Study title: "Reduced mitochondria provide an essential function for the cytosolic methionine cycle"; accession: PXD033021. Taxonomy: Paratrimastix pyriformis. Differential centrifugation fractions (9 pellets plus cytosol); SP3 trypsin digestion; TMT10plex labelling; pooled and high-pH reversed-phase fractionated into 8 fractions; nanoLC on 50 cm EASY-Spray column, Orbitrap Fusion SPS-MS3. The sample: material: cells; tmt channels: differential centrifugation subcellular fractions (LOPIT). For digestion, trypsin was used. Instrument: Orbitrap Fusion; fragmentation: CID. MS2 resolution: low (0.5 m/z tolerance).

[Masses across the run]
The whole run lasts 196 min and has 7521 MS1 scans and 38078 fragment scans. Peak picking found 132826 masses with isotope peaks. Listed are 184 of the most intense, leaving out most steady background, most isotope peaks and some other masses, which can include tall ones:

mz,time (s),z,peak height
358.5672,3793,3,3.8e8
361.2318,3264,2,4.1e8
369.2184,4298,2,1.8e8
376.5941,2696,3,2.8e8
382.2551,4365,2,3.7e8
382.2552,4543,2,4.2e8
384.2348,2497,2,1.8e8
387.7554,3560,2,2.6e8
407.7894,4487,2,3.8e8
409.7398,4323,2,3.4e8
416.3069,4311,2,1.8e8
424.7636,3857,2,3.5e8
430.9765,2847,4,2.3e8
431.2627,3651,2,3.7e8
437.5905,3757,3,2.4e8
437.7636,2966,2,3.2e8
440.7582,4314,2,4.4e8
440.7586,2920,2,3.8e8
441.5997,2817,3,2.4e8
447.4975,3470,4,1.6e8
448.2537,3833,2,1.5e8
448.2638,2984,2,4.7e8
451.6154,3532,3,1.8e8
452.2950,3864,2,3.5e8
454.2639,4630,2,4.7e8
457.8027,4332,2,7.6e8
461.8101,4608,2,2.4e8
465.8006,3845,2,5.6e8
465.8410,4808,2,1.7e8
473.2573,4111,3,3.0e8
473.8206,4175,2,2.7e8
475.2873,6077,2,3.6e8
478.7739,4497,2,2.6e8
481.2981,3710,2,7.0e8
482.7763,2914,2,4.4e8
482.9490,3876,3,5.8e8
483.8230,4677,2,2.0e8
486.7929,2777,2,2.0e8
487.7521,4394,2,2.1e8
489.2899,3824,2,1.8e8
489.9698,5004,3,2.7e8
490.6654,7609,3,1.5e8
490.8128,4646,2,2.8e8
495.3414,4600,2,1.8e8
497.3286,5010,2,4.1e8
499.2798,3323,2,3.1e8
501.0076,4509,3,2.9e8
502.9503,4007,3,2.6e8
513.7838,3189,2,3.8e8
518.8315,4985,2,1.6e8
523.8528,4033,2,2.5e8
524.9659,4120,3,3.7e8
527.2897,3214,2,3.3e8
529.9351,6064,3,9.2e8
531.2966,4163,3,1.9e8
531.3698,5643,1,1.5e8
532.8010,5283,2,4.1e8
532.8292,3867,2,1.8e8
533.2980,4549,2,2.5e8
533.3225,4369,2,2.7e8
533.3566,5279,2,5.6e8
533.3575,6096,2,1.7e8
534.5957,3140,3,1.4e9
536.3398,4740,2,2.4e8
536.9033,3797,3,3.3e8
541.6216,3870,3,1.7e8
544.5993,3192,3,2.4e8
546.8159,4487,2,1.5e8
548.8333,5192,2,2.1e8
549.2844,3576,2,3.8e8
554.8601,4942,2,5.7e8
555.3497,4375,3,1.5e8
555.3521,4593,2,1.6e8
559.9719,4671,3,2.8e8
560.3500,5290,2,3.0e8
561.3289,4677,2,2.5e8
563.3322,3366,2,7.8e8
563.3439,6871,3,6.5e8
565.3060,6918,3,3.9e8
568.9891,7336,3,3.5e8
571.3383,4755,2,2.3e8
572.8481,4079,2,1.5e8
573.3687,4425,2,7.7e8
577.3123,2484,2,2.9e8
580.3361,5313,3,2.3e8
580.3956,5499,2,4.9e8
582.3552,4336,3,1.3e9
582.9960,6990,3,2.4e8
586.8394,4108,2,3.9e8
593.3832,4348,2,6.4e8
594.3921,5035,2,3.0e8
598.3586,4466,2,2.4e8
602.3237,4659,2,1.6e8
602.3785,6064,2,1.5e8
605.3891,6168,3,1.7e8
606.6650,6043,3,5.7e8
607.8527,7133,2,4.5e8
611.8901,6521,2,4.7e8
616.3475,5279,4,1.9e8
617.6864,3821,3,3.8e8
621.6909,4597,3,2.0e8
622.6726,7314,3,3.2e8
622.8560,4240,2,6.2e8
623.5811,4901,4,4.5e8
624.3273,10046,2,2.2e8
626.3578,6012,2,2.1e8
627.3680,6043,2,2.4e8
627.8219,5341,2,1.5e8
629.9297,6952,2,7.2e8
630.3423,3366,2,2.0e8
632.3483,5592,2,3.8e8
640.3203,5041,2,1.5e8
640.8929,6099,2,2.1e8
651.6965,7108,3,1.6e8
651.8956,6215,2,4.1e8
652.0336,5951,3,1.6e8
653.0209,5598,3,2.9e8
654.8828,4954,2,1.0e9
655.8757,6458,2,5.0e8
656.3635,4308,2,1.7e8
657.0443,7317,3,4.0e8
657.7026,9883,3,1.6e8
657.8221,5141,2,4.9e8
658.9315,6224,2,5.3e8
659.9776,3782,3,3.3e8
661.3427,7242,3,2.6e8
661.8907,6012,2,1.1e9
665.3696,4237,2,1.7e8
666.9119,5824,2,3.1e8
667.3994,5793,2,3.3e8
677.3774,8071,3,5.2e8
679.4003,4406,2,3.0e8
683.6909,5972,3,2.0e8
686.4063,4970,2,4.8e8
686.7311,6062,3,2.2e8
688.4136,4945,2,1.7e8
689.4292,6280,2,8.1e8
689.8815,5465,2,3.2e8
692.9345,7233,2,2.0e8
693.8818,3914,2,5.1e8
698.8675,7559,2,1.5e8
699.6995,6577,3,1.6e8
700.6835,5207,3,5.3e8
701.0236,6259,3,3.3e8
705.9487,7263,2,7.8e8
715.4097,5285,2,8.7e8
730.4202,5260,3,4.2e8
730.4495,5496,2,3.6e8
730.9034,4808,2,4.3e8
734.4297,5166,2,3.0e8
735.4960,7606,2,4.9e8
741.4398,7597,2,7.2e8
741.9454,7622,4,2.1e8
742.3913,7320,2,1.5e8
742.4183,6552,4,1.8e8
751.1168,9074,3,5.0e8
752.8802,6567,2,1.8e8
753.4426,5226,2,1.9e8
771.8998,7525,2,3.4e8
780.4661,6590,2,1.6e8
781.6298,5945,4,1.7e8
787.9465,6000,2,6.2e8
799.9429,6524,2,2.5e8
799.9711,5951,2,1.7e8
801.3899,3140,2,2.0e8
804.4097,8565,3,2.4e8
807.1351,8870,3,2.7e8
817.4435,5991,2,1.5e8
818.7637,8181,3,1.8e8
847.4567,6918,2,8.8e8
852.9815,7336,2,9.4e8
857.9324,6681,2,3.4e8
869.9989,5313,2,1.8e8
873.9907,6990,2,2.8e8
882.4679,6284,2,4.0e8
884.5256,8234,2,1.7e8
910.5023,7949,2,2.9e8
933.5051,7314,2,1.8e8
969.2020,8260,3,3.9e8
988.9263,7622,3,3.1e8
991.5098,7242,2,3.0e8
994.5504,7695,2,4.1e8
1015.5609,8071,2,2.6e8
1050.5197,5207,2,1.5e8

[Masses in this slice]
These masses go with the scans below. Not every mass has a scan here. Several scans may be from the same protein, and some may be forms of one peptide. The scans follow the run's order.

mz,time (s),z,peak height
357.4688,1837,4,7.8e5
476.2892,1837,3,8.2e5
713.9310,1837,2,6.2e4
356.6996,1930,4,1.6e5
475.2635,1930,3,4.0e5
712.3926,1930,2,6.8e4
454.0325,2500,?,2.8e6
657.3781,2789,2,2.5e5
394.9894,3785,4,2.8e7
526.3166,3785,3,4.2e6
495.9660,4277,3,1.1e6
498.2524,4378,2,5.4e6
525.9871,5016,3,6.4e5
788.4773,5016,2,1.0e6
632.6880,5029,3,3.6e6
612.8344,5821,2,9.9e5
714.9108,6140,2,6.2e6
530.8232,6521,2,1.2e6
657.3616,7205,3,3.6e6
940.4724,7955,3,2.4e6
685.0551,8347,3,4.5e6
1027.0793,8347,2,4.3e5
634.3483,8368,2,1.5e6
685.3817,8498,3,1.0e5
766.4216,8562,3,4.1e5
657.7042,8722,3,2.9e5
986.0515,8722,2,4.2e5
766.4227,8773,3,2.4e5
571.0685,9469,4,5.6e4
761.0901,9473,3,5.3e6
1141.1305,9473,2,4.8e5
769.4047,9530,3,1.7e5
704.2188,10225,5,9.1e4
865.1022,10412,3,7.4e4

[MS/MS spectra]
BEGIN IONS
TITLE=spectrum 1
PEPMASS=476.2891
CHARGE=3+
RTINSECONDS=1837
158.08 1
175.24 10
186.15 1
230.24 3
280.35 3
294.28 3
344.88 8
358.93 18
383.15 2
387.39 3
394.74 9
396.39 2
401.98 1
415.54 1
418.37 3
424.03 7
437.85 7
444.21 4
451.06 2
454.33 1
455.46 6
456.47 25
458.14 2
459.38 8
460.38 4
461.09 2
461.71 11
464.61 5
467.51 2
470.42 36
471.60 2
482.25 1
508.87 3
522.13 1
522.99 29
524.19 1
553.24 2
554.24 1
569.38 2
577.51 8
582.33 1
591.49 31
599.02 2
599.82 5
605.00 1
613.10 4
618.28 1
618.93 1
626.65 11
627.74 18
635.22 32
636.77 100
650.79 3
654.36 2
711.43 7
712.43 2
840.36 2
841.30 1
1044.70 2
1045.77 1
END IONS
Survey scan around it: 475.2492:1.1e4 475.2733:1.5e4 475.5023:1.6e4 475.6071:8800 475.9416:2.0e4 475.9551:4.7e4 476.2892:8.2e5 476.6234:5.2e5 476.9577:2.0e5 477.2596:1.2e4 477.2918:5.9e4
Putative IDs:
#1 [+229.1629]-K[+229.1629]EGTAVHAR, very high
Source protein: 60S ribosomal protein L25 (PAPYR_9730, A0ABQ8UET1)
What each peak is: 175.24 y1, 294.28 b1(2+), 358.93 b2(2+), 387.39 b3(2+), 394.74 b7(3+), 437.85 b4(2+), 470.42 parent-H2O(3+), 522.99 b6(2+), 591.49 b7(2+), 626.65 b8(2+), 711.43 y7, 712.43 y7 M+1, 1044.70 b6, 1045.77 b6 M+1

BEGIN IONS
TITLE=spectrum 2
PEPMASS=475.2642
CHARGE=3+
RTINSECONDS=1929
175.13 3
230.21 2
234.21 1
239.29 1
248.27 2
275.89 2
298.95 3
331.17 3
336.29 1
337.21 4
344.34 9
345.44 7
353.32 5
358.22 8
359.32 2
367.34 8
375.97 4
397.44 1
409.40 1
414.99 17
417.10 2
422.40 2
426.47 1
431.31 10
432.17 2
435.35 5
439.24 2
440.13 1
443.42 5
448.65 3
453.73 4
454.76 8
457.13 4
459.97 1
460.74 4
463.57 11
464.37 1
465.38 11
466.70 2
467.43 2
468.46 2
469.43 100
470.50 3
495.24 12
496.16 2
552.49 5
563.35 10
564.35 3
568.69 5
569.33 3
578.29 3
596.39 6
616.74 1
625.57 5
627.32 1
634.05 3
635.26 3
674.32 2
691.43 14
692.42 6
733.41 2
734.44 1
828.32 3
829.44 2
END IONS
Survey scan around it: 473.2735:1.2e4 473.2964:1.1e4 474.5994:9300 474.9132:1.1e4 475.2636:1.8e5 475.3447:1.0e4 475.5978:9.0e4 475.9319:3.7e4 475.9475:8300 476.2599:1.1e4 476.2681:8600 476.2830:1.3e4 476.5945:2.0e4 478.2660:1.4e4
Putative IDs:
#1 [+229.1629]-QHTHQQFLR, very high
Source protein: Uncharacterized protein (PAPYR_3497, A0ABQ8UMQ0)
What each peak is: 175.13 y1, 358.22 b1, 359.32 b1 M+1, 367.34 b4(2+), 414.99 y6(2+), 431.31 b5(2+), 435.35 y3, 465.38 y7(2+), 469.43 parent-H2O(3+), 495.24 b2 or b6(2+), 563.35 y4, 564.35 y4 M+1, 596.39 b3, 691.43 y5, 692.42 y5 M+1, 733.41 b4, 734.44 b4 M+1

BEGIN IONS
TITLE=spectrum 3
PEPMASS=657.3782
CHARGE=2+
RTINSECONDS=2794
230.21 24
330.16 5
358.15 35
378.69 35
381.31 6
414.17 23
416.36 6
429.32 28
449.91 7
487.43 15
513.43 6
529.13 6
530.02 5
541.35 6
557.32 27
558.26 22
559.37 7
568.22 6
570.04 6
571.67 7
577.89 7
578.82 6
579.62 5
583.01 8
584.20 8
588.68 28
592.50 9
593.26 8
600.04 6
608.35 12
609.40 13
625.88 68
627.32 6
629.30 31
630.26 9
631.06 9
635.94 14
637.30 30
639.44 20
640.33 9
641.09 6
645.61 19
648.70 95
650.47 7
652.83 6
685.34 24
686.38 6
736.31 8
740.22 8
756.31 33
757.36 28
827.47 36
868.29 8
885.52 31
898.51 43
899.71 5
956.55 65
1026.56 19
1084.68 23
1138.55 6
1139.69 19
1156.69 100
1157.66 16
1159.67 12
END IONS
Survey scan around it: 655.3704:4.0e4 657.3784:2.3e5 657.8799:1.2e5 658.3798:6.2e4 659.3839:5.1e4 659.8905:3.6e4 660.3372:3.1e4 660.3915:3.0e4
Putative IDs:
#1 [+229.1629]-QAQQAAAQLR, very high
Source protein: Uncharacterized protein (PAPYR_731, A0ABQ8UUB5)
What each peak is: 330.16 a1, 358.15 b1, 416.36 y3, 429.32 b2, 487.43 y4, 541.35 y5-NH3, 557.32 b3, 629.30 y6, 630.26 y6 M+1, 648.70 parent-H2O(2+), 685.34 b4, 686.38 b4 M+1, 756.31 b5, 827.47 b6, 885.52 y8, 898.51 b7, 956.55 y9, 1026.56 b8, 1139.69 b9

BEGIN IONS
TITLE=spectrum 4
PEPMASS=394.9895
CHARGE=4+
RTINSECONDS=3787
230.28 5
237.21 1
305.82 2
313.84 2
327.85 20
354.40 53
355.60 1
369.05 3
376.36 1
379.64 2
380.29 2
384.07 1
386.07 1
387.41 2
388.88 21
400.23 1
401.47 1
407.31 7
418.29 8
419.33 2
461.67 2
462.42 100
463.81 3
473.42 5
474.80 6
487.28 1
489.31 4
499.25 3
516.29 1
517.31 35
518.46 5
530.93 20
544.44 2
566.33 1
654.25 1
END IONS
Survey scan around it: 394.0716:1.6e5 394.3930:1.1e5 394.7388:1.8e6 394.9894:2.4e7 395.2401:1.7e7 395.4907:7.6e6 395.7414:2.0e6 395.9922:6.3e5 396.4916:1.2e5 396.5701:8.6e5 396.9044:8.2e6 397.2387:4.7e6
Putative IDs:
#1 [+229.1629]-TSVHFFRPK[+229.1629], very high
Source protein: 60S ribosomal protein L25 (PAPYR_9730, A0ABQ8UET1)
What each peak is: 327.85 b4(2+), 354.40 y6(3+), 388.88 y4(2+), 418.29 b2, 419.33 b2 M+1, 462.42 y5(2+), 473.42 y2, 474.80 b6(2+), 489.31 a3, 517.31 b3, 518.46 b3 M+1, 530.93 y6(2+)

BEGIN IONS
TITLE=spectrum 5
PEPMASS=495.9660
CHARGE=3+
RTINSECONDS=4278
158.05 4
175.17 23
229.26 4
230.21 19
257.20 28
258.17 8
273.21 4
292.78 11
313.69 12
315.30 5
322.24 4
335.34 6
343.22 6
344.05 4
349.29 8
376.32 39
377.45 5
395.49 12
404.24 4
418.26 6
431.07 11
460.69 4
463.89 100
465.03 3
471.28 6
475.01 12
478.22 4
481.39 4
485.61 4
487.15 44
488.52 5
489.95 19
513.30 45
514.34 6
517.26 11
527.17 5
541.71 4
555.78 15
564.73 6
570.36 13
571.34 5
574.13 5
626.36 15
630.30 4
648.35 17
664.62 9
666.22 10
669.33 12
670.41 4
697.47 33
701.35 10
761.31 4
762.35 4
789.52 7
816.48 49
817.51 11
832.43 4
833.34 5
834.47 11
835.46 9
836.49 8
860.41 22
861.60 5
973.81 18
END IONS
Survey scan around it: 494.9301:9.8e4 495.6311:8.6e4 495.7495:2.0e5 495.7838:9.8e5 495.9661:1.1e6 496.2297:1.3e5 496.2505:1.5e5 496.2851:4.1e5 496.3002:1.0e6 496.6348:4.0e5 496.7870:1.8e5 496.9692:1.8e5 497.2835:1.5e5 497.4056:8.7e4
Putative IDs:
#1 [+229.1629]-EQPLYLHK[+229.1629], very high
Source protein: Uncharacterized protein (PAPYR_3595, A0ABQ8UP40)
What each peak is: 257.20 y2(2+), 292.78 b3(2+), 313.69 y3(2+), 349.29 b4(2+), 376.32 y1, 377.45 y1 M+1, 395.49 y4(2+), 431.07 b5(2+), 487.15 b2 or b6(2+), 489.95 parent-H2O(3+), 513.30 y2, 514.34 y2 M+1, 555.78 b7(2+), 626.36 y3, 697.47 b4, 789.52 y4, 860.41 b5, 861.60 b5 M+1

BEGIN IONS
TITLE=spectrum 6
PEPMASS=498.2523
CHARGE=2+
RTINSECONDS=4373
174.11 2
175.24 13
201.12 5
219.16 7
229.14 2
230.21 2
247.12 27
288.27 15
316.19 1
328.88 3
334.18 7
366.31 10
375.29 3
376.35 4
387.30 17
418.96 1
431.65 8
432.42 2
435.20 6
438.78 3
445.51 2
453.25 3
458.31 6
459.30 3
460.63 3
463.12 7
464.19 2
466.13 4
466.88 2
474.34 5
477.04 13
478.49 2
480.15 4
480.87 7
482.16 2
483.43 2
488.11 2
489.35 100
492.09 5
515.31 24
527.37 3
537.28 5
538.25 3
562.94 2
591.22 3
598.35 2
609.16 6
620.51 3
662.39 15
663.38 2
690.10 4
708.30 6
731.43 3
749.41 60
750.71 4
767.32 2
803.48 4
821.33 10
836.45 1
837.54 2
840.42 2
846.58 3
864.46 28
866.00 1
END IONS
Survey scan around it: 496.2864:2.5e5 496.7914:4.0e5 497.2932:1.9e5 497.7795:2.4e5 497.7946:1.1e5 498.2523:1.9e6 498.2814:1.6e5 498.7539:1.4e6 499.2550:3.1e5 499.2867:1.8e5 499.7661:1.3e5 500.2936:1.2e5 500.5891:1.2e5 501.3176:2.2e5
Putative IDs:
#1 MDSFQVIR, very high
Source protein: 60S ribosomal protein L25 (PAPYR_9730, A0ABQ8UET1)
What each peak is: 175.24 y1, 219.16 a2, 229.14 b2-H2O, 247.12 b2, 288.27 y2, 334.18 b3, 366.31 y6-H2O(2+), 375.29 y6(2+), 387.30 y3, 463.12 b4-H2O, 464.19 b4-H2O M+1, 489.35 parent-H2O(2+), 515.31 y4, 591.22 b5-H2O, 609.16 b5, 662.39 y5, 663.38 y5 M+1, 708.30 b6, 731.43 y6-H2O, 749.41 y6, 821.33 b7, 864.46 y7

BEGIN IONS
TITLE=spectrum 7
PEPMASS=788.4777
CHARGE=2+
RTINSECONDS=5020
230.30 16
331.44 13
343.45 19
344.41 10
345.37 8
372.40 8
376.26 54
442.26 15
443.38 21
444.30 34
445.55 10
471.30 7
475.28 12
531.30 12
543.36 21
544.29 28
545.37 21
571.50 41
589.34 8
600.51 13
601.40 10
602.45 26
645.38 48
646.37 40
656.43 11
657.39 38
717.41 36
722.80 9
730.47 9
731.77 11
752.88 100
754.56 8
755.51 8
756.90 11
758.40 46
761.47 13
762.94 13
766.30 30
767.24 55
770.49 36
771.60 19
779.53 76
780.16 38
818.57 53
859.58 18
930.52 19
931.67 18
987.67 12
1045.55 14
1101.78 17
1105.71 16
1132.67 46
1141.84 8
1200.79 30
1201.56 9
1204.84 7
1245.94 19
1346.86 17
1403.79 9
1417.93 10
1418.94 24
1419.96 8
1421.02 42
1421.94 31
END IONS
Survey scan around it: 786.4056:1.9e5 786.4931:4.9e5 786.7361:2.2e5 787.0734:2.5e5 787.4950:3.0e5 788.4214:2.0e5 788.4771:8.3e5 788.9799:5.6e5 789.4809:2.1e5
Putative IDs:
#1 [+229.1629]-TISNITAGNVK[+229.1629], very high
Source protein: Importin subunit alpha (PAPYR_148, A0ABQ8UV00)
What each peak is: 376.26 y1, 444.30 b2, 475.28 y2, 531.30 b3, 589.34 y3, 645.38 b4, 717.41 y5, 730.47 a5, 758.40 b5, 779.53 parent-H2O(2+), 818.57 y6, 859.58 b6, 930.52 b7, 987.67 b8, 1045.55 y8, 1132.67 y9, 1200.79 b10

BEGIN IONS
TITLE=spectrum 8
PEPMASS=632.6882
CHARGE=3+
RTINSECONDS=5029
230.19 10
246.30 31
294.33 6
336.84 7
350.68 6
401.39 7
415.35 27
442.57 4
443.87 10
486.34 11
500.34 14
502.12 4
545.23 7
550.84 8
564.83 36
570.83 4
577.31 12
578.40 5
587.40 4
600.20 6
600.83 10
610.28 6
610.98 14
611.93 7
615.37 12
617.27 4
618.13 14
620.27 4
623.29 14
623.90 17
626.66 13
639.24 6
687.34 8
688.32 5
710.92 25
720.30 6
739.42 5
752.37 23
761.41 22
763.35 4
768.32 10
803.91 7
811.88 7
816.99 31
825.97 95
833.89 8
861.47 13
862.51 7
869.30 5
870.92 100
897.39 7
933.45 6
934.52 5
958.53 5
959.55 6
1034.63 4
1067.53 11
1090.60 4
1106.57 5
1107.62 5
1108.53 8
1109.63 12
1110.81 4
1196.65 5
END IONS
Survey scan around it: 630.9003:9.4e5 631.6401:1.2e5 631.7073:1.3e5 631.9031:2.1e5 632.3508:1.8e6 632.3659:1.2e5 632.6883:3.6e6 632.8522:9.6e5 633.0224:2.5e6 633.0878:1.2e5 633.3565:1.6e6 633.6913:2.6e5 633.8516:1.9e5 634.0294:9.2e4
Putative IDs:
#1 [+229.1629]-K[+229.1629]IEGLEEYTEAR, very high
Source protein: Outer arm dynein light chain 1 (PAPYR_8653, A0ABQ8UEB2)
What each peak is: 246.30 y2, 294.33 b1(2+), 415.35 b3(2+), 443.87 b4(2+), 500.34 b5(2+), 564.83 b6(2+), 587.40 b1, 626.66 parent-H2O(3+), 639.24 y5, 710.92 b8(2+), 752.37 b9-H2O(2+), 761.41 b9(2+), 768.32 y6, 816.99 b10-H2O(2+), 825.97 b10(2+), 861.47 b11(2+), 897.39 y7, 1067.53 y9, 1196.65 y10

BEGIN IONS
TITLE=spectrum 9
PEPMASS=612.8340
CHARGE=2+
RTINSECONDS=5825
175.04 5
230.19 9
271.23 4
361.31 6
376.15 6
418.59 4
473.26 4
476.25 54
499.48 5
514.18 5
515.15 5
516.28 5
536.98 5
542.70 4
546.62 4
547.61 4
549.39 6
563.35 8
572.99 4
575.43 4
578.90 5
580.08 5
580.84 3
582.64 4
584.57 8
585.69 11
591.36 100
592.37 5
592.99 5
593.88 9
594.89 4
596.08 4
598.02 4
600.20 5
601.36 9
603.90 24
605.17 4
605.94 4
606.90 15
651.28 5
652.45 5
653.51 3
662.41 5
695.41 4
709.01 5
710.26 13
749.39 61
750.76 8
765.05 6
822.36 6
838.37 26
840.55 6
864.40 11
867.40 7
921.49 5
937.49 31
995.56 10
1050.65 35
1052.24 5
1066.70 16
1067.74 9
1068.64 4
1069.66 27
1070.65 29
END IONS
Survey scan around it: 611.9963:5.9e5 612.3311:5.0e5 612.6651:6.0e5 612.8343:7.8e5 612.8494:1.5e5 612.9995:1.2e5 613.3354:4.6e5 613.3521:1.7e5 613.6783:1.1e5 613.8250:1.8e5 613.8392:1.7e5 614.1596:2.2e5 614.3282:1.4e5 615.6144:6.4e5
Against scan 6, this peptide measures about 229.16 Da heavier. The peaks in common include scan 6's y1, y5, y6 and y7. Moved by the same mass: scan 6's b2 to 476.25, b3 to 563.35, b5 to 838.37, b6 to 937.49, b7 to 1050.65.
Putative IDs:
#1 [+229.1629]-MDSFQVIR, very high
Source protein: 60S ribosomal protein L25 (PAPYR_9730, A0ABQ8UET1)
What each peak is: 175.04 y1, 271.23 y2-NH3, 361.31 b1, 476.25 b2, 563.35 b3, 603.90 parent-H2O(2+), 662.41 y5, 710.26 b4, 749.39 y6, 838.37 b5, 864.40 y7, 937.49 b6, 1050.65 b7

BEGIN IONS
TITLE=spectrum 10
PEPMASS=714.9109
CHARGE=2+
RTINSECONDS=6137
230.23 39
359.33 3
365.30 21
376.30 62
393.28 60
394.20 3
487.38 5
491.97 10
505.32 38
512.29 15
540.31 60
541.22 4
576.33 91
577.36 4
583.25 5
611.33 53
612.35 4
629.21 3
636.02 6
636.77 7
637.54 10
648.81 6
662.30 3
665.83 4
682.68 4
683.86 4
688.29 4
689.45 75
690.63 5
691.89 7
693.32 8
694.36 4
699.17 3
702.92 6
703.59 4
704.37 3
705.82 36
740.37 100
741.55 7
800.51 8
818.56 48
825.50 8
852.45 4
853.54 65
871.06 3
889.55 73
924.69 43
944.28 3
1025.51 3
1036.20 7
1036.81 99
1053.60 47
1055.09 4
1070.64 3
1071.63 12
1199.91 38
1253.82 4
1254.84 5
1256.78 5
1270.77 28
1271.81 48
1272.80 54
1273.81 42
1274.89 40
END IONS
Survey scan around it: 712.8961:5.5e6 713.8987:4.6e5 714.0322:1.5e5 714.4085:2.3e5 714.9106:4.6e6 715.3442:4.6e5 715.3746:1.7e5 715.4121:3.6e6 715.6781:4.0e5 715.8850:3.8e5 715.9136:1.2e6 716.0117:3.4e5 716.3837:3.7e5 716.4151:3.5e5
Putative IDs:
#1 [+229.1629]-YFAEIAEK[+229.1629], very high
Source protein: Rubrerythrin family protein (PAPYR_10151, A0ABQ8U6J6)
What each peak is: 359.33 y1-NH3, 365.30 a1, 376.30 y1, 393.28 b1, 394.20 b1 M+1, 487.38 y2-H2O, 505.32 y2, 512.29 a2, 540.31 b2, 541.22 b2 M+1, 576.33 y3, 577.36 y3 M+1, 611.33 b3, 612.35 b3 M+1, 689.45 y4, 690.63 y4 M+1, 705.82 parent-H2O(2+), 740.37 b4, 741.55 b4 M+1, 800.51 y5-H2O, 818.56 y5, 825.50 a5, 853.54 b5, 889.55 y6, 1036.81 y7, 1053.60 b7

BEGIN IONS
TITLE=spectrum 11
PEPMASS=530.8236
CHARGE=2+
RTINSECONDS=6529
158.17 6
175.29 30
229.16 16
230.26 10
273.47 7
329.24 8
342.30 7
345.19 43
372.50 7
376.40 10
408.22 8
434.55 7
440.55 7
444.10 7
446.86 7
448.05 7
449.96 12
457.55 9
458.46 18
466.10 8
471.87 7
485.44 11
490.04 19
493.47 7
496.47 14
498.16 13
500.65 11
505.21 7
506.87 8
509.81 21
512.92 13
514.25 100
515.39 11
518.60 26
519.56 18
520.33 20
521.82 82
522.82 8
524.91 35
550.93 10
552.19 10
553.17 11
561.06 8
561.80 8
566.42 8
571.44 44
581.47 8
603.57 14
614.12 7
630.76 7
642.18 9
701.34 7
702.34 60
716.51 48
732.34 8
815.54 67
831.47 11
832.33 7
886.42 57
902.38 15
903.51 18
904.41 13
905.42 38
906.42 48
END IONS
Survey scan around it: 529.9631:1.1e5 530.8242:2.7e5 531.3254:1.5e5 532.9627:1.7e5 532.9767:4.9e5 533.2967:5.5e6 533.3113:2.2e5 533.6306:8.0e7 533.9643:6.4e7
Putative IDs:
#1 [+229.1629]-DLLMLAR, high
Source protein: Uncharacterized protein (PAPYR_3497, A0ABQ8UMQ0)
What each peak is: 158.17 y1-NH3, 175.29 y1, 229.16 y2-NH3, 342.30 y3-NH3, 345.19 b1, 458.46 b2, 521.82 parent-H2O(2+), 571.44 b3, 603.57 y5, 702.34 b4, 716.51 y6, 815.54 b5, 886.42 b6

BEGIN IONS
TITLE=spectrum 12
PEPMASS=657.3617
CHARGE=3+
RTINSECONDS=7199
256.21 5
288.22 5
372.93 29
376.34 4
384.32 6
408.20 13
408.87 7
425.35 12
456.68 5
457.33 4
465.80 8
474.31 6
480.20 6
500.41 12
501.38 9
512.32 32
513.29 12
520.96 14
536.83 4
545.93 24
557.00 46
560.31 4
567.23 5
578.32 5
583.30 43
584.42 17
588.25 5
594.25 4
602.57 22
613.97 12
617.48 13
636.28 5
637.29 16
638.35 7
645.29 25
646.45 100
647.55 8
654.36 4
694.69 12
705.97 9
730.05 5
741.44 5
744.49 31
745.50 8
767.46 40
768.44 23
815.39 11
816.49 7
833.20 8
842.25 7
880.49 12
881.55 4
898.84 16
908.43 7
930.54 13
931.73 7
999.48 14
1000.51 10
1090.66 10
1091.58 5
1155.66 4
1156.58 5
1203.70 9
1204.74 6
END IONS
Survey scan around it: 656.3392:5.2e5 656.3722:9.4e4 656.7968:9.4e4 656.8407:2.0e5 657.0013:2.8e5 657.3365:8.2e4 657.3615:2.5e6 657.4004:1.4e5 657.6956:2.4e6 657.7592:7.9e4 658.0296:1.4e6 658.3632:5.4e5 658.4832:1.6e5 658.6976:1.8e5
Putative IDs:
#1 [+229.1629]-VTASGVADC[+57.0215]LLAASHLR, very high
Source protein: Uncharacterized protein (PAPYR_3497, A0ABQ8UMQ0)
What each peak is: 288.22 y2, 372.93 b6(2+), 384.32 y7(2+), 408.20 y3-NH3, 425.35 y3, 465.80 b8(2+), 512.32 y4, 513.29 y4 M+1, 520.96 y9(2+), 536.83 b9-H2O(2+), 545.93 b9(2+), 578.32 y10(2+), 583.30 y5, 584.42 y5 M+1, 588.25 b4, 602.57 b10(2+), 613.97 y11(2+), 636.28 y6-H2O, 637.29 y6-NH3, 638.35 y6-NH3 M+1, 645.29 b5, 654.36 y6, 694.69 b12(2+), 730.05 b13(2+), 744.49 b6, 745.50 b6 M+1, 767.46 y7, 768.44 y7 M+1, 815.39 b7, 816.49 b7 M+1, 880.49 y8, 881.55 y8 M+1, 898.84 b16(2+), 930.54 b8, 931.73 b8 M+1, 1090.66 b9, 1091.58 b9 M+1, 1155.66 y10, 1203.70 b10, 1204.74 b10 M+1

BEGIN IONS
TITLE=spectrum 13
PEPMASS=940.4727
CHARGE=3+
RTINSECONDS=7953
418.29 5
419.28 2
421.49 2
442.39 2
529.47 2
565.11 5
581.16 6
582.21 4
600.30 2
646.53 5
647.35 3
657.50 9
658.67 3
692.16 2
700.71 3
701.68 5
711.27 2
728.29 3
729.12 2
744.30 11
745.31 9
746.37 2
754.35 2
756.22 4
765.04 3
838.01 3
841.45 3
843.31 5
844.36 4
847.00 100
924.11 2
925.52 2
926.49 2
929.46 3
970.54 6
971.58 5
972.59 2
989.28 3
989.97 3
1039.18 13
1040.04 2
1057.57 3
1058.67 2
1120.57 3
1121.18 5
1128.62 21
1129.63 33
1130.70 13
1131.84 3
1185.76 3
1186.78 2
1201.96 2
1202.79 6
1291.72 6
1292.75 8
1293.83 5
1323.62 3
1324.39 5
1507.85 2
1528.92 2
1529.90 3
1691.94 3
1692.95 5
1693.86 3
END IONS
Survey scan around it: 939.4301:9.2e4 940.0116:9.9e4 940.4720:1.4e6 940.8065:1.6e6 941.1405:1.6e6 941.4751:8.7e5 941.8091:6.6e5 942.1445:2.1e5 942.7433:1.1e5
Putative IDs:
#1 [+229.1629]-IVSAQLESQQSQYPGMVYYGWR, very high
Source protein: Uncharacterized protein (PAPYR_3497, A0ABQ8UMQ0)
What each peak is: 418.29 y3, 442.39 b2, 529.47 b3, 581.16 y4, 600.30 b4, 657.50 b10(2+), 728.29 b5, 744.30 y5, 765.04 b12(2+), 841.45 b6, 843.31 y6, 970.54 b7, 989.97 y16(2+), 1057.57 b8, 1058.67 b8 M+1, 1128.62 y9, 1185.76 b9, 1186.78 b9 M+1, 1291.72 y10, 1528.92 b12, 1691.94 b13

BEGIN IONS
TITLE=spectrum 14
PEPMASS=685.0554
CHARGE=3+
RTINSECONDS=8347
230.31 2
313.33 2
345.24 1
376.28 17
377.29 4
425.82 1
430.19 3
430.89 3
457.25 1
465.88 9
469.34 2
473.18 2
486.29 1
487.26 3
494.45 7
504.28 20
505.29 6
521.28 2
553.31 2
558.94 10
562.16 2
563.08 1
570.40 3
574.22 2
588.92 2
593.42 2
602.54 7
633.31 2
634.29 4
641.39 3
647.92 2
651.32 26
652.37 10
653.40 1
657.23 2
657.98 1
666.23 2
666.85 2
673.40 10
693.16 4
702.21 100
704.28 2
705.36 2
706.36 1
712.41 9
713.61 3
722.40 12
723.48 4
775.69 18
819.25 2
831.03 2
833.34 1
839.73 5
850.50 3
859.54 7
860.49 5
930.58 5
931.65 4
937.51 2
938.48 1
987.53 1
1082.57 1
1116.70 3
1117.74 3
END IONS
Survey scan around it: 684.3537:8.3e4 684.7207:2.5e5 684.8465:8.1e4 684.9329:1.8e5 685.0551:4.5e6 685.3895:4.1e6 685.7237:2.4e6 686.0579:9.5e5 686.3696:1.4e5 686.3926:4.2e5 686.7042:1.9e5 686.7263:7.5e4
Putative IDs:
#1 [+229.1629]-NLLAAFAGESQAFQK[+229.1629], very high
Source protein: Rubrerythrin family protein (PAPYR_10151, A0ABQ8U6J6)
What each peak is: 376.28 y1, 377.29 y1 M+1, 465.88 b7(2+), 469.34 y6(2+), 487.26 y2-NH3, 494.45 b8(2+), 504.28 y2, 505.29 y2 M+1, 558.94 b9(2+), 570.40 b3, 593.42 b10-H2O(2+), 602.54 b10(2+), 633.31 y3-H2O, 641.39 b4, 651.32 y3, 652.37 y3 M+1, 702.21 b12(2+), 712.41 b5, 713.61 b5 M+1, 722.40 y4, 723.48 y4 M+1, 775.69 b13(2+), 850.50 y5, 859.54 b6, 930.58 b7, 931.65 b7 M+1, 987.53 b8, 1116.70 b9, 1117.74 b9 M+1

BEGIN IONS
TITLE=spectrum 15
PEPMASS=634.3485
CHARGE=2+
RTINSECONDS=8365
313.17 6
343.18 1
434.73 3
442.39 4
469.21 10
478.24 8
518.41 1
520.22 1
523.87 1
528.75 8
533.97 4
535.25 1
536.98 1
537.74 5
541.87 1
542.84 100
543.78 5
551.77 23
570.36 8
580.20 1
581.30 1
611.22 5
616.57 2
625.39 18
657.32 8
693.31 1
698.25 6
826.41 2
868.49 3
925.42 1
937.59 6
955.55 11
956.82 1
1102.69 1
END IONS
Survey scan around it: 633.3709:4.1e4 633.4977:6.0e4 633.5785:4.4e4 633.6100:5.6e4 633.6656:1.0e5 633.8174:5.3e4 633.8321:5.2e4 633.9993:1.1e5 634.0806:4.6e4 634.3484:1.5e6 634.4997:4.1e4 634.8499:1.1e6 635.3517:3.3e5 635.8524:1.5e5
Putative IDs: no reliable match

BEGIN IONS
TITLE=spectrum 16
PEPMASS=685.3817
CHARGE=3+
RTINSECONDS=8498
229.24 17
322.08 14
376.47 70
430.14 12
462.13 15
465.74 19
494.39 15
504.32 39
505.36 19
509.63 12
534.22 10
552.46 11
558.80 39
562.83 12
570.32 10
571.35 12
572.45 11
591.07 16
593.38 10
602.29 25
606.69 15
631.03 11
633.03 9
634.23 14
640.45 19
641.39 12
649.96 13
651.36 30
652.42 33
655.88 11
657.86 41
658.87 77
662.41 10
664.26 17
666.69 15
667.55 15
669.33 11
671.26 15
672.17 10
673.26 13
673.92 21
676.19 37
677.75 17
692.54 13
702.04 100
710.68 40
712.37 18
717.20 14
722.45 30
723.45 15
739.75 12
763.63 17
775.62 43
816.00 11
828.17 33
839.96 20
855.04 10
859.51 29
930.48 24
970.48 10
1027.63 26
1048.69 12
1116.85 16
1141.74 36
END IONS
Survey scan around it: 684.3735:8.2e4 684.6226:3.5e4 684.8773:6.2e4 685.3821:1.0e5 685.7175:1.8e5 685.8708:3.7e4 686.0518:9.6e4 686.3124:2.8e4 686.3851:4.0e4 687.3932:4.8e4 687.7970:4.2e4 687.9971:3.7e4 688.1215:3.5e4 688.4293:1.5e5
Against scan 14, this peptide measures about 0.98 Da heavier. Recurring here: scan 14's b7(2+), b8(2+), b9(2+), b10(2+), b13(2+), y2, y3 and y4.
Putative IDs:
#1 [+229.1629]-NLLAAFAGESQ[+0.9840]AFQK[+229.1629], low
#2 [+229.1629]-NLLAAFAGESQAFQ[+0.9840]K[+229.1629], low
The doubt is over which residue is modified.
Source protein: Rubrerythrin family protein (PAPYR_10151, A0ABQ8U6J6)
What each peak is (top candidate): 465.74 b7(2+), 494.39 b8(2+), 504.32 y2, 534.22 y7(2+), 558.80 b9(2+), 562.83 y8(2+), 570.32 b3, 593.38 b10-H2O(2+), 602.29 b10(2+), 651.36 y3, 657.86 b11-H2O(2+), 712.37 b5, 722.45 y4, 723.45 y4 M+1, 775.62 b13(2+), 839.96 b14(2+), 859.51 b6, 930.48 b7

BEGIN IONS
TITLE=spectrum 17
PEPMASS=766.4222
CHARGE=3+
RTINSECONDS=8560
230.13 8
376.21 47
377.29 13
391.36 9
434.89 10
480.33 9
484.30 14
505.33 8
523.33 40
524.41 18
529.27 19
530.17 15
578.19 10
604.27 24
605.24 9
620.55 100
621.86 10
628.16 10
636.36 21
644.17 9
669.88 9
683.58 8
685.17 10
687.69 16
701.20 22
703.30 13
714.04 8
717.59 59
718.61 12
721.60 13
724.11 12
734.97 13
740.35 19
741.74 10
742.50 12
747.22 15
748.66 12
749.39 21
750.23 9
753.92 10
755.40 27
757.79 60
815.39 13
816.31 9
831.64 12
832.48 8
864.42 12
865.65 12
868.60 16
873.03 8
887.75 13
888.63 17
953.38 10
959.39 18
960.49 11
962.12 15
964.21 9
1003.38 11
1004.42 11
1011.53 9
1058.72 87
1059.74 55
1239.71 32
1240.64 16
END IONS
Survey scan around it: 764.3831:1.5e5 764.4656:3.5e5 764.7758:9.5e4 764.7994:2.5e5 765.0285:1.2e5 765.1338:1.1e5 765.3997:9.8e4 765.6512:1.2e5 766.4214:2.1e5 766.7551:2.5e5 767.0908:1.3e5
Putative IDs:
#1 [+229.1629]-IVVNSGC[+57.0215]VPMFVELM[+15.9949]K[+229.1629], very high
Source protein: Importin subunit alpha (PAPYR_148, A0ABQ8UV00)
What each peak is: 376.21 y1, 377.29 y1 M+1, 505.33 y2-H2O, 523.33 y2, 524.41 y2 M+1, 578.19 b9(2+), 620.55 y8(2+), 636.36 y3, 644.17 b10(2+), 669.88 y9(2+), 717.59 b11(2+), 742.50 b5, 757.79 b12-H2O(2+), 831.64 b13(2+), 864.42 y5, 959.39 b7, 960.49 b7 M+1, 1011.53 y6, 1058.72 b8, 1059.74 b8 M+1, 1239.71 y8, 1240.64 y8 M+1

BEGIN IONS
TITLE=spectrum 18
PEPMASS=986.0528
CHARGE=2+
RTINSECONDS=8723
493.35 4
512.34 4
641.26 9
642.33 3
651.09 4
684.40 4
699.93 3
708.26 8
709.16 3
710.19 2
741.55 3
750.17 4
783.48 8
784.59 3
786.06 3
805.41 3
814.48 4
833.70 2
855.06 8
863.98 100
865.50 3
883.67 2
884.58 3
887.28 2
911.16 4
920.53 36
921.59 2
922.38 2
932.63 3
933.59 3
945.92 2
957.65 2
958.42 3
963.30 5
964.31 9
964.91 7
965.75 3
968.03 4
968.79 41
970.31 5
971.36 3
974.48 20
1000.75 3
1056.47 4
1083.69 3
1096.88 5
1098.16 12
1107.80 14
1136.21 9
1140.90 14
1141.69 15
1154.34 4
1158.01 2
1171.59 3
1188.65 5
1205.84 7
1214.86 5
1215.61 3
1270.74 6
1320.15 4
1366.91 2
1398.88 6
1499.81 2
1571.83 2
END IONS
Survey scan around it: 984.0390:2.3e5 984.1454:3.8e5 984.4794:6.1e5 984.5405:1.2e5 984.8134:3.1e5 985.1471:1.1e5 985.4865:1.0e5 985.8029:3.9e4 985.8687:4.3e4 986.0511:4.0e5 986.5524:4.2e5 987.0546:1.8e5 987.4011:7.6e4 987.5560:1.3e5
Putative IDs:
#1 [+229.1629]-AVGNIVTGDDVQTQVIL, high
Source protein: Importin subunit alpha (PAPYR_148, A0ABQ8UV00)
What each peak is: 783.48 b6, 784.59 b6 M+1, 884.58 b7, 1188.65 y11, 1398.88 b12, 1499.81 b13, 1571.83 y15

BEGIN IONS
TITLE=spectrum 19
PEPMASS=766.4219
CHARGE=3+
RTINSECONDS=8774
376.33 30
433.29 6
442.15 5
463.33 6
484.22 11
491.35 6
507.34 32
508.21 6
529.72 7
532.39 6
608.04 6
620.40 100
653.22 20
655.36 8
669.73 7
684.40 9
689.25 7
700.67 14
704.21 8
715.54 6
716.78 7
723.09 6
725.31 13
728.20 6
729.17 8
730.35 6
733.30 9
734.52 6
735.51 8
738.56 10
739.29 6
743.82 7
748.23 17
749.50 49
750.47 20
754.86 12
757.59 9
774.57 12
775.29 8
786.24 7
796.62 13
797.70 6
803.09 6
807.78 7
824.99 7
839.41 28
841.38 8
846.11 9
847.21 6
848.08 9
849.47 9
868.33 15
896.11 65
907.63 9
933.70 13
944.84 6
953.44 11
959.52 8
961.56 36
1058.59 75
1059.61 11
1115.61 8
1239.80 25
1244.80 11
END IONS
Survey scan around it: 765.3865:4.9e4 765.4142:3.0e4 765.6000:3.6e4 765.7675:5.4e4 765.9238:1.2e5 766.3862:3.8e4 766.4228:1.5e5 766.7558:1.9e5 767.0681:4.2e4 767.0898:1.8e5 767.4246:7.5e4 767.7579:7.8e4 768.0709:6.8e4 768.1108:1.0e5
Same precursor as scan 17, but 4 min later. A modification may sit on another residue here, which would move the fragments between the two sites. Shared peaks include scan 17's b7, b8, y1 and y8.
Putative IDs:
#1 [+229.1629]-IVVNSGC[+57.0215]VPM[+15.9949]FVELMK[+229.1629], very high
Source protein: Importin subunit alpha (PAPYR_148, A0ABQ8UV00)
What each peak is: 376.33 y1, 507.34 y2, 508.21 y2 M+1, 620.40 y3, 655.36 b4, 725.31 b11(2+), 749.50 y4, 750.47 y4 M+1, 839.41 b13(2+), 896.11 b14(2+), 959.52 b7, 961.56 b15(2+), 1058.59 b8, 1059.61 b8 M+1, 1239.80 y8

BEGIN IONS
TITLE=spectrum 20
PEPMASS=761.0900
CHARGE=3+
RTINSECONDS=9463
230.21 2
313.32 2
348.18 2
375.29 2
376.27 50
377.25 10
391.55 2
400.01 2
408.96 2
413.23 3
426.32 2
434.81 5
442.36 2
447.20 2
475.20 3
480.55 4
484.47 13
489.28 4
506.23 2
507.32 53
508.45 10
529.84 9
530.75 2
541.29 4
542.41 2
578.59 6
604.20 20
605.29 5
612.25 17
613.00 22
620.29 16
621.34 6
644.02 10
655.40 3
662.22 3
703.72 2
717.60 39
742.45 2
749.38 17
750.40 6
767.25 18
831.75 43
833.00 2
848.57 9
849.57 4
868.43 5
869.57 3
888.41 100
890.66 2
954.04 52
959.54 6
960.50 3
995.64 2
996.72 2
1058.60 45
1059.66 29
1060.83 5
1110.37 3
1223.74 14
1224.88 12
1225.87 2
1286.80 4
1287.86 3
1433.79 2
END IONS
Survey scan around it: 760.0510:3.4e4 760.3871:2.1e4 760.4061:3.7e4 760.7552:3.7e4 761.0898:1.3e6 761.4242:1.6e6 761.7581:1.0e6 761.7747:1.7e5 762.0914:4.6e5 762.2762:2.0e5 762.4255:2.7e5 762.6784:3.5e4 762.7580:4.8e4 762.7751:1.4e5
Against scan 19, the neutral mass is about 16.00 Da lighter. Shared peaks include scan 19's b4, b7, b8, y1, y2, y3 and y4. Moved by the same mass, divided by the ion's charge: that scan's b11(2+) to 717.60, b13(2+) to 831.75, b14(2+) to 888.41, y8 to 1223.74.
Putative IDs:
#1 [+229.1629]-IVVNSGC[+57.0215]VPMFVELMK[+229.1629], very high
Source protein: Importin subunit alpha (PAPYR_148, A0ABQ8UV00)
What each peak is: 375.29 y4(2+), 376.27 y1, 377.25 y1 M+1, 442.36 b2, 507.32 y2, 508.45 y2 M+1, 529.84 b8(2+), 541.29 b3, 542.41 b3 M+1, 578.59 b9(2+), 612.25 y8(2+), 620.29 y3, 621.34 y3 M+1, 644.02 b10(2+), 655.40 b4, 662.22 y9(2+), 717.60 b11(2+), 742.45 b5, 749.38 y4, 750.40 y4 M+1, 767.25 b12(2+), 831.75 b13(2+), 848.57 y5, 849.57 y5 M+1, 888.41 b14(2+), 959.54 b7, 960.50 b7 M+1, 995.64 y6, 996.72 y6 M+1, 1058.60 b8, 1059.66 b8 M+1, 1223.74 y8, 1224.88 y8 M+1, 1286.80 b10, 1287.86 b10 M+1, 1433.79 b11

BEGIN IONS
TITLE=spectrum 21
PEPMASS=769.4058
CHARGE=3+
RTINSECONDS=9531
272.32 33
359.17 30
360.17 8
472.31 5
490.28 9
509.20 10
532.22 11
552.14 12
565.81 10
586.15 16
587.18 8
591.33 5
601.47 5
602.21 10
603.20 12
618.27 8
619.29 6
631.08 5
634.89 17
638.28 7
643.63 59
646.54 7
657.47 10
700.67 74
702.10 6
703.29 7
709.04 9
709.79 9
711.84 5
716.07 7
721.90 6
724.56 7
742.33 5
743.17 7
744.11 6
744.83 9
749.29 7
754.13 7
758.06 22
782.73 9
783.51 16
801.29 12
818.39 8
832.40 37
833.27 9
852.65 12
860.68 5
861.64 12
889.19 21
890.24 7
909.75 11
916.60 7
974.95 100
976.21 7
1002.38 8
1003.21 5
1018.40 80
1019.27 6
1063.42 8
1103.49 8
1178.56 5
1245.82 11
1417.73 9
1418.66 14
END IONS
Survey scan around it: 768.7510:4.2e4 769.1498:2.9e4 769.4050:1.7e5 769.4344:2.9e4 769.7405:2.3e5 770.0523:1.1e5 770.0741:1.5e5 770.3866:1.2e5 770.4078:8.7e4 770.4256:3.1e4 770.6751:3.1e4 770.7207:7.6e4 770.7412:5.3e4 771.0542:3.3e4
Putative IDs:
#1 [+229.1629]-GGDATAVDWTTIFVGNLSPR, very high
Source protein: Polyadenylate binding protein (PAPYR_11315, A0ABQ8U9P5)
What each peak is: 272.32 y2, 359.17 y3, 360.17 y3 M+1, 472.31 y4, 586.15 y5, 587.18 y5 M+1, 602.21 b10(2+), 603.20 y11(2+) or a5, 631.08 b5, 643.63 b11-H2O(2+) or y6, 700.67 b12-H2O(2+), 702.10 b6, 709.79 b12(2+), 742.33 y7, 744.83 y13-NH3(2+) or y13-H2O(2+), 782.73 b13(2+), 801.29 b7, 832.40 b14(2+), 889.19 y16(2+) or y8, 974.95 b17(2+), 1002.38 y9, 1003.21 y9 M+1, 1018.40 b18(2+), 1103.49 y10, 1417.73 b12

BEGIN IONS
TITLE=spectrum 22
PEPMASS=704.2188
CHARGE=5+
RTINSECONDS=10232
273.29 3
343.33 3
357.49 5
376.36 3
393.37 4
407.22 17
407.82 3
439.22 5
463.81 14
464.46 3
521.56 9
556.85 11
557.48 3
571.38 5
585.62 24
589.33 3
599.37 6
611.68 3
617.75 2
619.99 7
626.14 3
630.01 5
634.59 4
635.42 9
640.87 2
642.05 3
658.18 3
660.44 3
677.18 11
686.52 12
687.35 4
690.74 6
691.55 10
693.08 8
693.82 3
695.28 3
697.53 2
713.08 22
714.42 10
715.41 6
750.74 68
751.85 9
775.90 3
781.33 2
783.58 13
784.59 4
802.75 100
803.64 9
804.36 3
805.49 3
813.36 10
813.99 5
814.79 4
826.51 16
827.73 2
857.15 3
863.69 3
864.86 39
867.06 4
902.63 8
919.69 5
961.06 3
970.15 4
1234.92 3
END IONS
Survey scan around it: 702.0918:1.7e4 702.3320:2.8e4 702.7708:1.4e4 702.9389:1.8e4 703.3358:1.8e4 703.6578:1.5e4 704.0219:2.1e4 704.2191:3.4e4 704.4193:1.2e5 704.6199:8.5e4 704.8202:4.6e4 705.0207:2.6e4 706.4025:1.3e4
Putative IDs:
#1 [+229.1629]-QIQDVIDAGVIPTLIGLLGHGESDIK[+229.1629]K[+229.1629], very high
Source protein: Importin subunit alpha (PAPYR_148, A0ABQ8UV00)
What each peak is: 376.36 y1, 407.22 b5(2+), 463.81 b6(2+), 521.56 b7(2+), 556.85 b8(2+), 571.38 a3, 585.62 b9(2+), 599.37 b3, 686.52 y8(2+) or a4, 691.55 b11(2+), 713.08 y16(3+), 714.42 b4, 750.74 y17(3+), 783.58 y18(3+), 802.75 y19(3+), 813.36 b5, 826.51 y20(3+), 864.86 y21(3+)

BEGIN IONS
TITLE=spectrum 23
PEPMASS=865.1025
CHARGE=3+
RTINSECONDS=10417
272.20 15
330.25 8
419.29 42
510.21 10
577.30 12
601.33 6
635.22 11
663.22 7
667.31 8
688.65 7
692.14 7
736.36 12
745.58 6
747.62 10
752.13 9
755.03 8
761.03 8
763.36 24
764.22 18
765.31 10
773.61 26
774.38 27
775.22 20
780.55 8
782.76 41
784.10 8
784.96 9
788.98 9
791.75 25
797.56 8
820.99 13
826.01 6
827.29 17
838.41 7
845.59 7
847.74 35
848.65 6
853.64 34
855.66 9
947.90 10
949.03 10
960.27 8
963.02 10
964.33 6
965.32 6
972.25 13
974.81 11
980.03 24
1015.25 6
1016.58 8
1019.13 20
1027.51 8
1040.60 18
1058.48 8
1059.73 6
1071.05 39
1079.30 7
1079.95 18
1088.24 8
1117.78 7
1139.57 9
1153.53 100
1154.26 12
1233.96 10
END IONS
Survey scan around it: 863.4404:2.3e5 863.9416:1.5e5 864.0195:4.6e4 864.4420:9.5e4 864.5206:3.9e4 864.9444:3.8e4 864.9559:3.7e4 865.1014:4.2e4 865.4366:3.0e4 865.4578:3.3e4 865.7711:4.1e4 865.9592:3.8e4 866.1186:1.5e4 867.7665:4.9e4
Putative IDs: not identified

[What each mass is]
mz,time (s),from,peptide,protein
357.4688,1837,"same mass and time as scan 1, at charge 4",[+229.1629]-K[+229.1629]EGTAVHAR,60S ribosomal protein L25 (A0ABQ8UET1)
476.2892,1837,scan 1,[+229.1629]-K[+229.1629]EGTAVHAR,60S ribosomal protein L25 (A0ABQ8UET1)
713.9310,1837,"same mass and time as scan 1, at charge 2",[+229.1629]-K[+229.1629]EGTAVHAR,60S ribosomal protein L25 (A0ABQ8UET1)
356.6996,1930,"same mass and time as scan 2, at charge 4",[+229.1629]-QHTHQQFLR,Uncharacterized protein (A0ABQ8UMQ0)
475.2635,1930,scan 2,[+229.1629]-QHTHQQFLR,Uncharacterized protein (A0ABQ8UMQ0)
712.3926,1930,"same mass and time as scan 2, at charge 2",[+229.1629]-QHTHQQFLR,Uncharacterized protein (A0ABQ8UMQ0)
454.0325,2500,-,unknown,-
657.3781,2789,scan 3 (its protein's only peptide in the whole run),[+229.1629]-QAQQAAAQLR,Uncharacterized protein (A0ABQ8UUB5) (rests on one peptide)
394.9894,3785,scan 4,[+229.1629]-TSVHFFRPK[+229.1629],60S ribosomal protein L25 (A0ABQ8UET1)
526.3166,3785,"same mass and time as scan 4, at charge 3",[+229.1629]-TSVHFFRPK[+229.1629],60S ribosomal protein L25 (A0ABQ8UET1)
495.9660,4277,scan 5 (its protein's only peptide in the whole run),[+229.1629]-EQPLYLHK[+229.1629],Uncharacterized protein (A0ABQ8UP40) (rests on one peptide)
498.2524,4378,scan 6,MDSFQVIR,60S ribosomal protein L25 (A0ABQ8UET1)
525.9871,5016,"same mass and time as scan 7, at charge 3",[+229.1629]-TISNITAGNVK[+229.1629],Importin subunit alpha (A0ABQ8UV00)
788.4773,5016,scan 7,[+229.1629]-TISNITAGNVK[+229.1629],Importin subunit alpha (A0ABQ8UV00)
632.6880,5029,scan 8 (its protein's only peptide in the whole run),[+229.1629]-K[+229.1629]IEGLEEYTEAR,Outer arm dynein light chain 1 (A0ABQ8UEB2) (rests on one peptide)
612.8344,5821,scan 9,[+229.1629]-MDSFQVIR,60S ribosomal protein L25 (A0ABQ8UET1)
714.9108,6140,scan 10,[+229.1629]-YFAEIAEK[+229.1629],Rubrerythrin family protein (A0ABQ8U6J6)
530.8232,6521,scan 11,[+229.1629]-DLLMLAR,Uncharacterized protein (A0ABQ8UMQ0)
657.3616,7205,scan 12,[+229.1629]-VTASGVADC[+57.0215]LLAASHLR,Uncharacterized protein (A0ABQ8UMQ0)
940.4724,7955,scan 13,[+229.1629]-IVSAQLESQQSQYPGMVYYGWR,Uncharacterized protein (A0ABQ8UMQ0)
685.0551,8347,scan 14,[+229.1629]-NLLAAFAGESQAFQK[+229.1629],Rubrerythrin family protein (A0ABQ8U6J6)
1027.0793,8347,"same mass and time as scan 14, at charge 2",[+229.1629]-NLLAAFAGESQAFQK[+229.1629],Rubrerythrin family protein (A0ABQ8U6J6)
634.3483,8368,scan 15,unknown,-
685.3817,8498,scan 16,[+229.1629]-NLLAAFAGESQ[+0.9840]AFQK[+229.1629] (site uncertain),Rubrerythrin family protein (A0ABQ8U6J6)
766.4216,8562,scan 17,[+229.1629]-IVVNSGC[+57.0215]VPMFVELM[+15.9949]K[+229.1629],Importin subunit alpha (A0ABQ8UV00)
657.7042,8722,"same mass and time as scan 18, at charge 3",[+229.1629]-AVGNIVTGDDVQTQVIL,Importin subunit alpha (A0ABQ8UV00)
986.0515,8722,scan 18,[+229.1629]-AVGNIVTGDDVQTQVIL,Importin subunit alpha (A0ABQ8UV00)
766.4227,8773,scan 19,[+229.1629]-IVVNSGC[+57.0215]VPM[+15.9949]FVELMK[+229.1629],Importin subunit alpha (A0ABQ8UV00)
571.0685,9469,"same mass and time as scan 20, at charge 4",[+229.1629]-IVVNSGC[+57.0215]VPMFVELMK[+229.1629],Importin subunit alpha (A0ABQ8UV00)
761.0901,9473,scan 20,[+229.1629]-IVVNSGC[+57.0215]VPMFVELMK[+229.1629],Importin subunit alpha (A0ABQ8UV00)
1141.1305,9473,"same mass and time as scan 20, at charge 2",[+229.1629]-IVVNSGC[+57.0215]VPMFVELMK[+229.1629],Importin subunit alpha (A0ABQ8UV00)
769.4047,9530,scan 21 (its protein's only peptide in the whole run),[+229.1629]-GGDATAVDWTTIFVGNLSPR,Polyadenylate binding protein (A0ABQ8U9P5) (rests on one peptide)
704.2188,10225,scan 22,[+229.1629]-QIQDVIDAGVIPTLIGLLGHGESDIK[+229.1629]K[+229.1629],Importin subunit alpha (A0ABQ8UV00)
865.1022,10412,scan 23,unknown,-

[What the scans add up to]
- Scans 1, 4, 6 and 9: 3 peptides of 60S ribosomal protein L25 (PAPYR_9730, A0ABQ8UET1). These scans cover residues 4-12, 16-24 and 45-52 of its 130 residues.
- Scans 2, 11, 12 and 13: 4 peptides of Uncharacterized protein (PAPYR_3497, A0ABQ8UMQ0). These scans cover residues 286-292, 308-324, 383-391 and 480-501 of its 626 residues.
- Scans 7, 17, 18, 19, 20 and 22: 4 peptides of Importin subunit alpha (PAPYR_148, A0ABQ8UV00). These scans cover residues 157-172, 309-325 and 351-388 of its 590 residues.
- Scans 10, 14 and 16: 2 peptides of Rubrerythrin family protein (PAPYR_10151, A0ABQ8U6J6). These scans cover residues 8-22 and 25-32 of its 170 residues.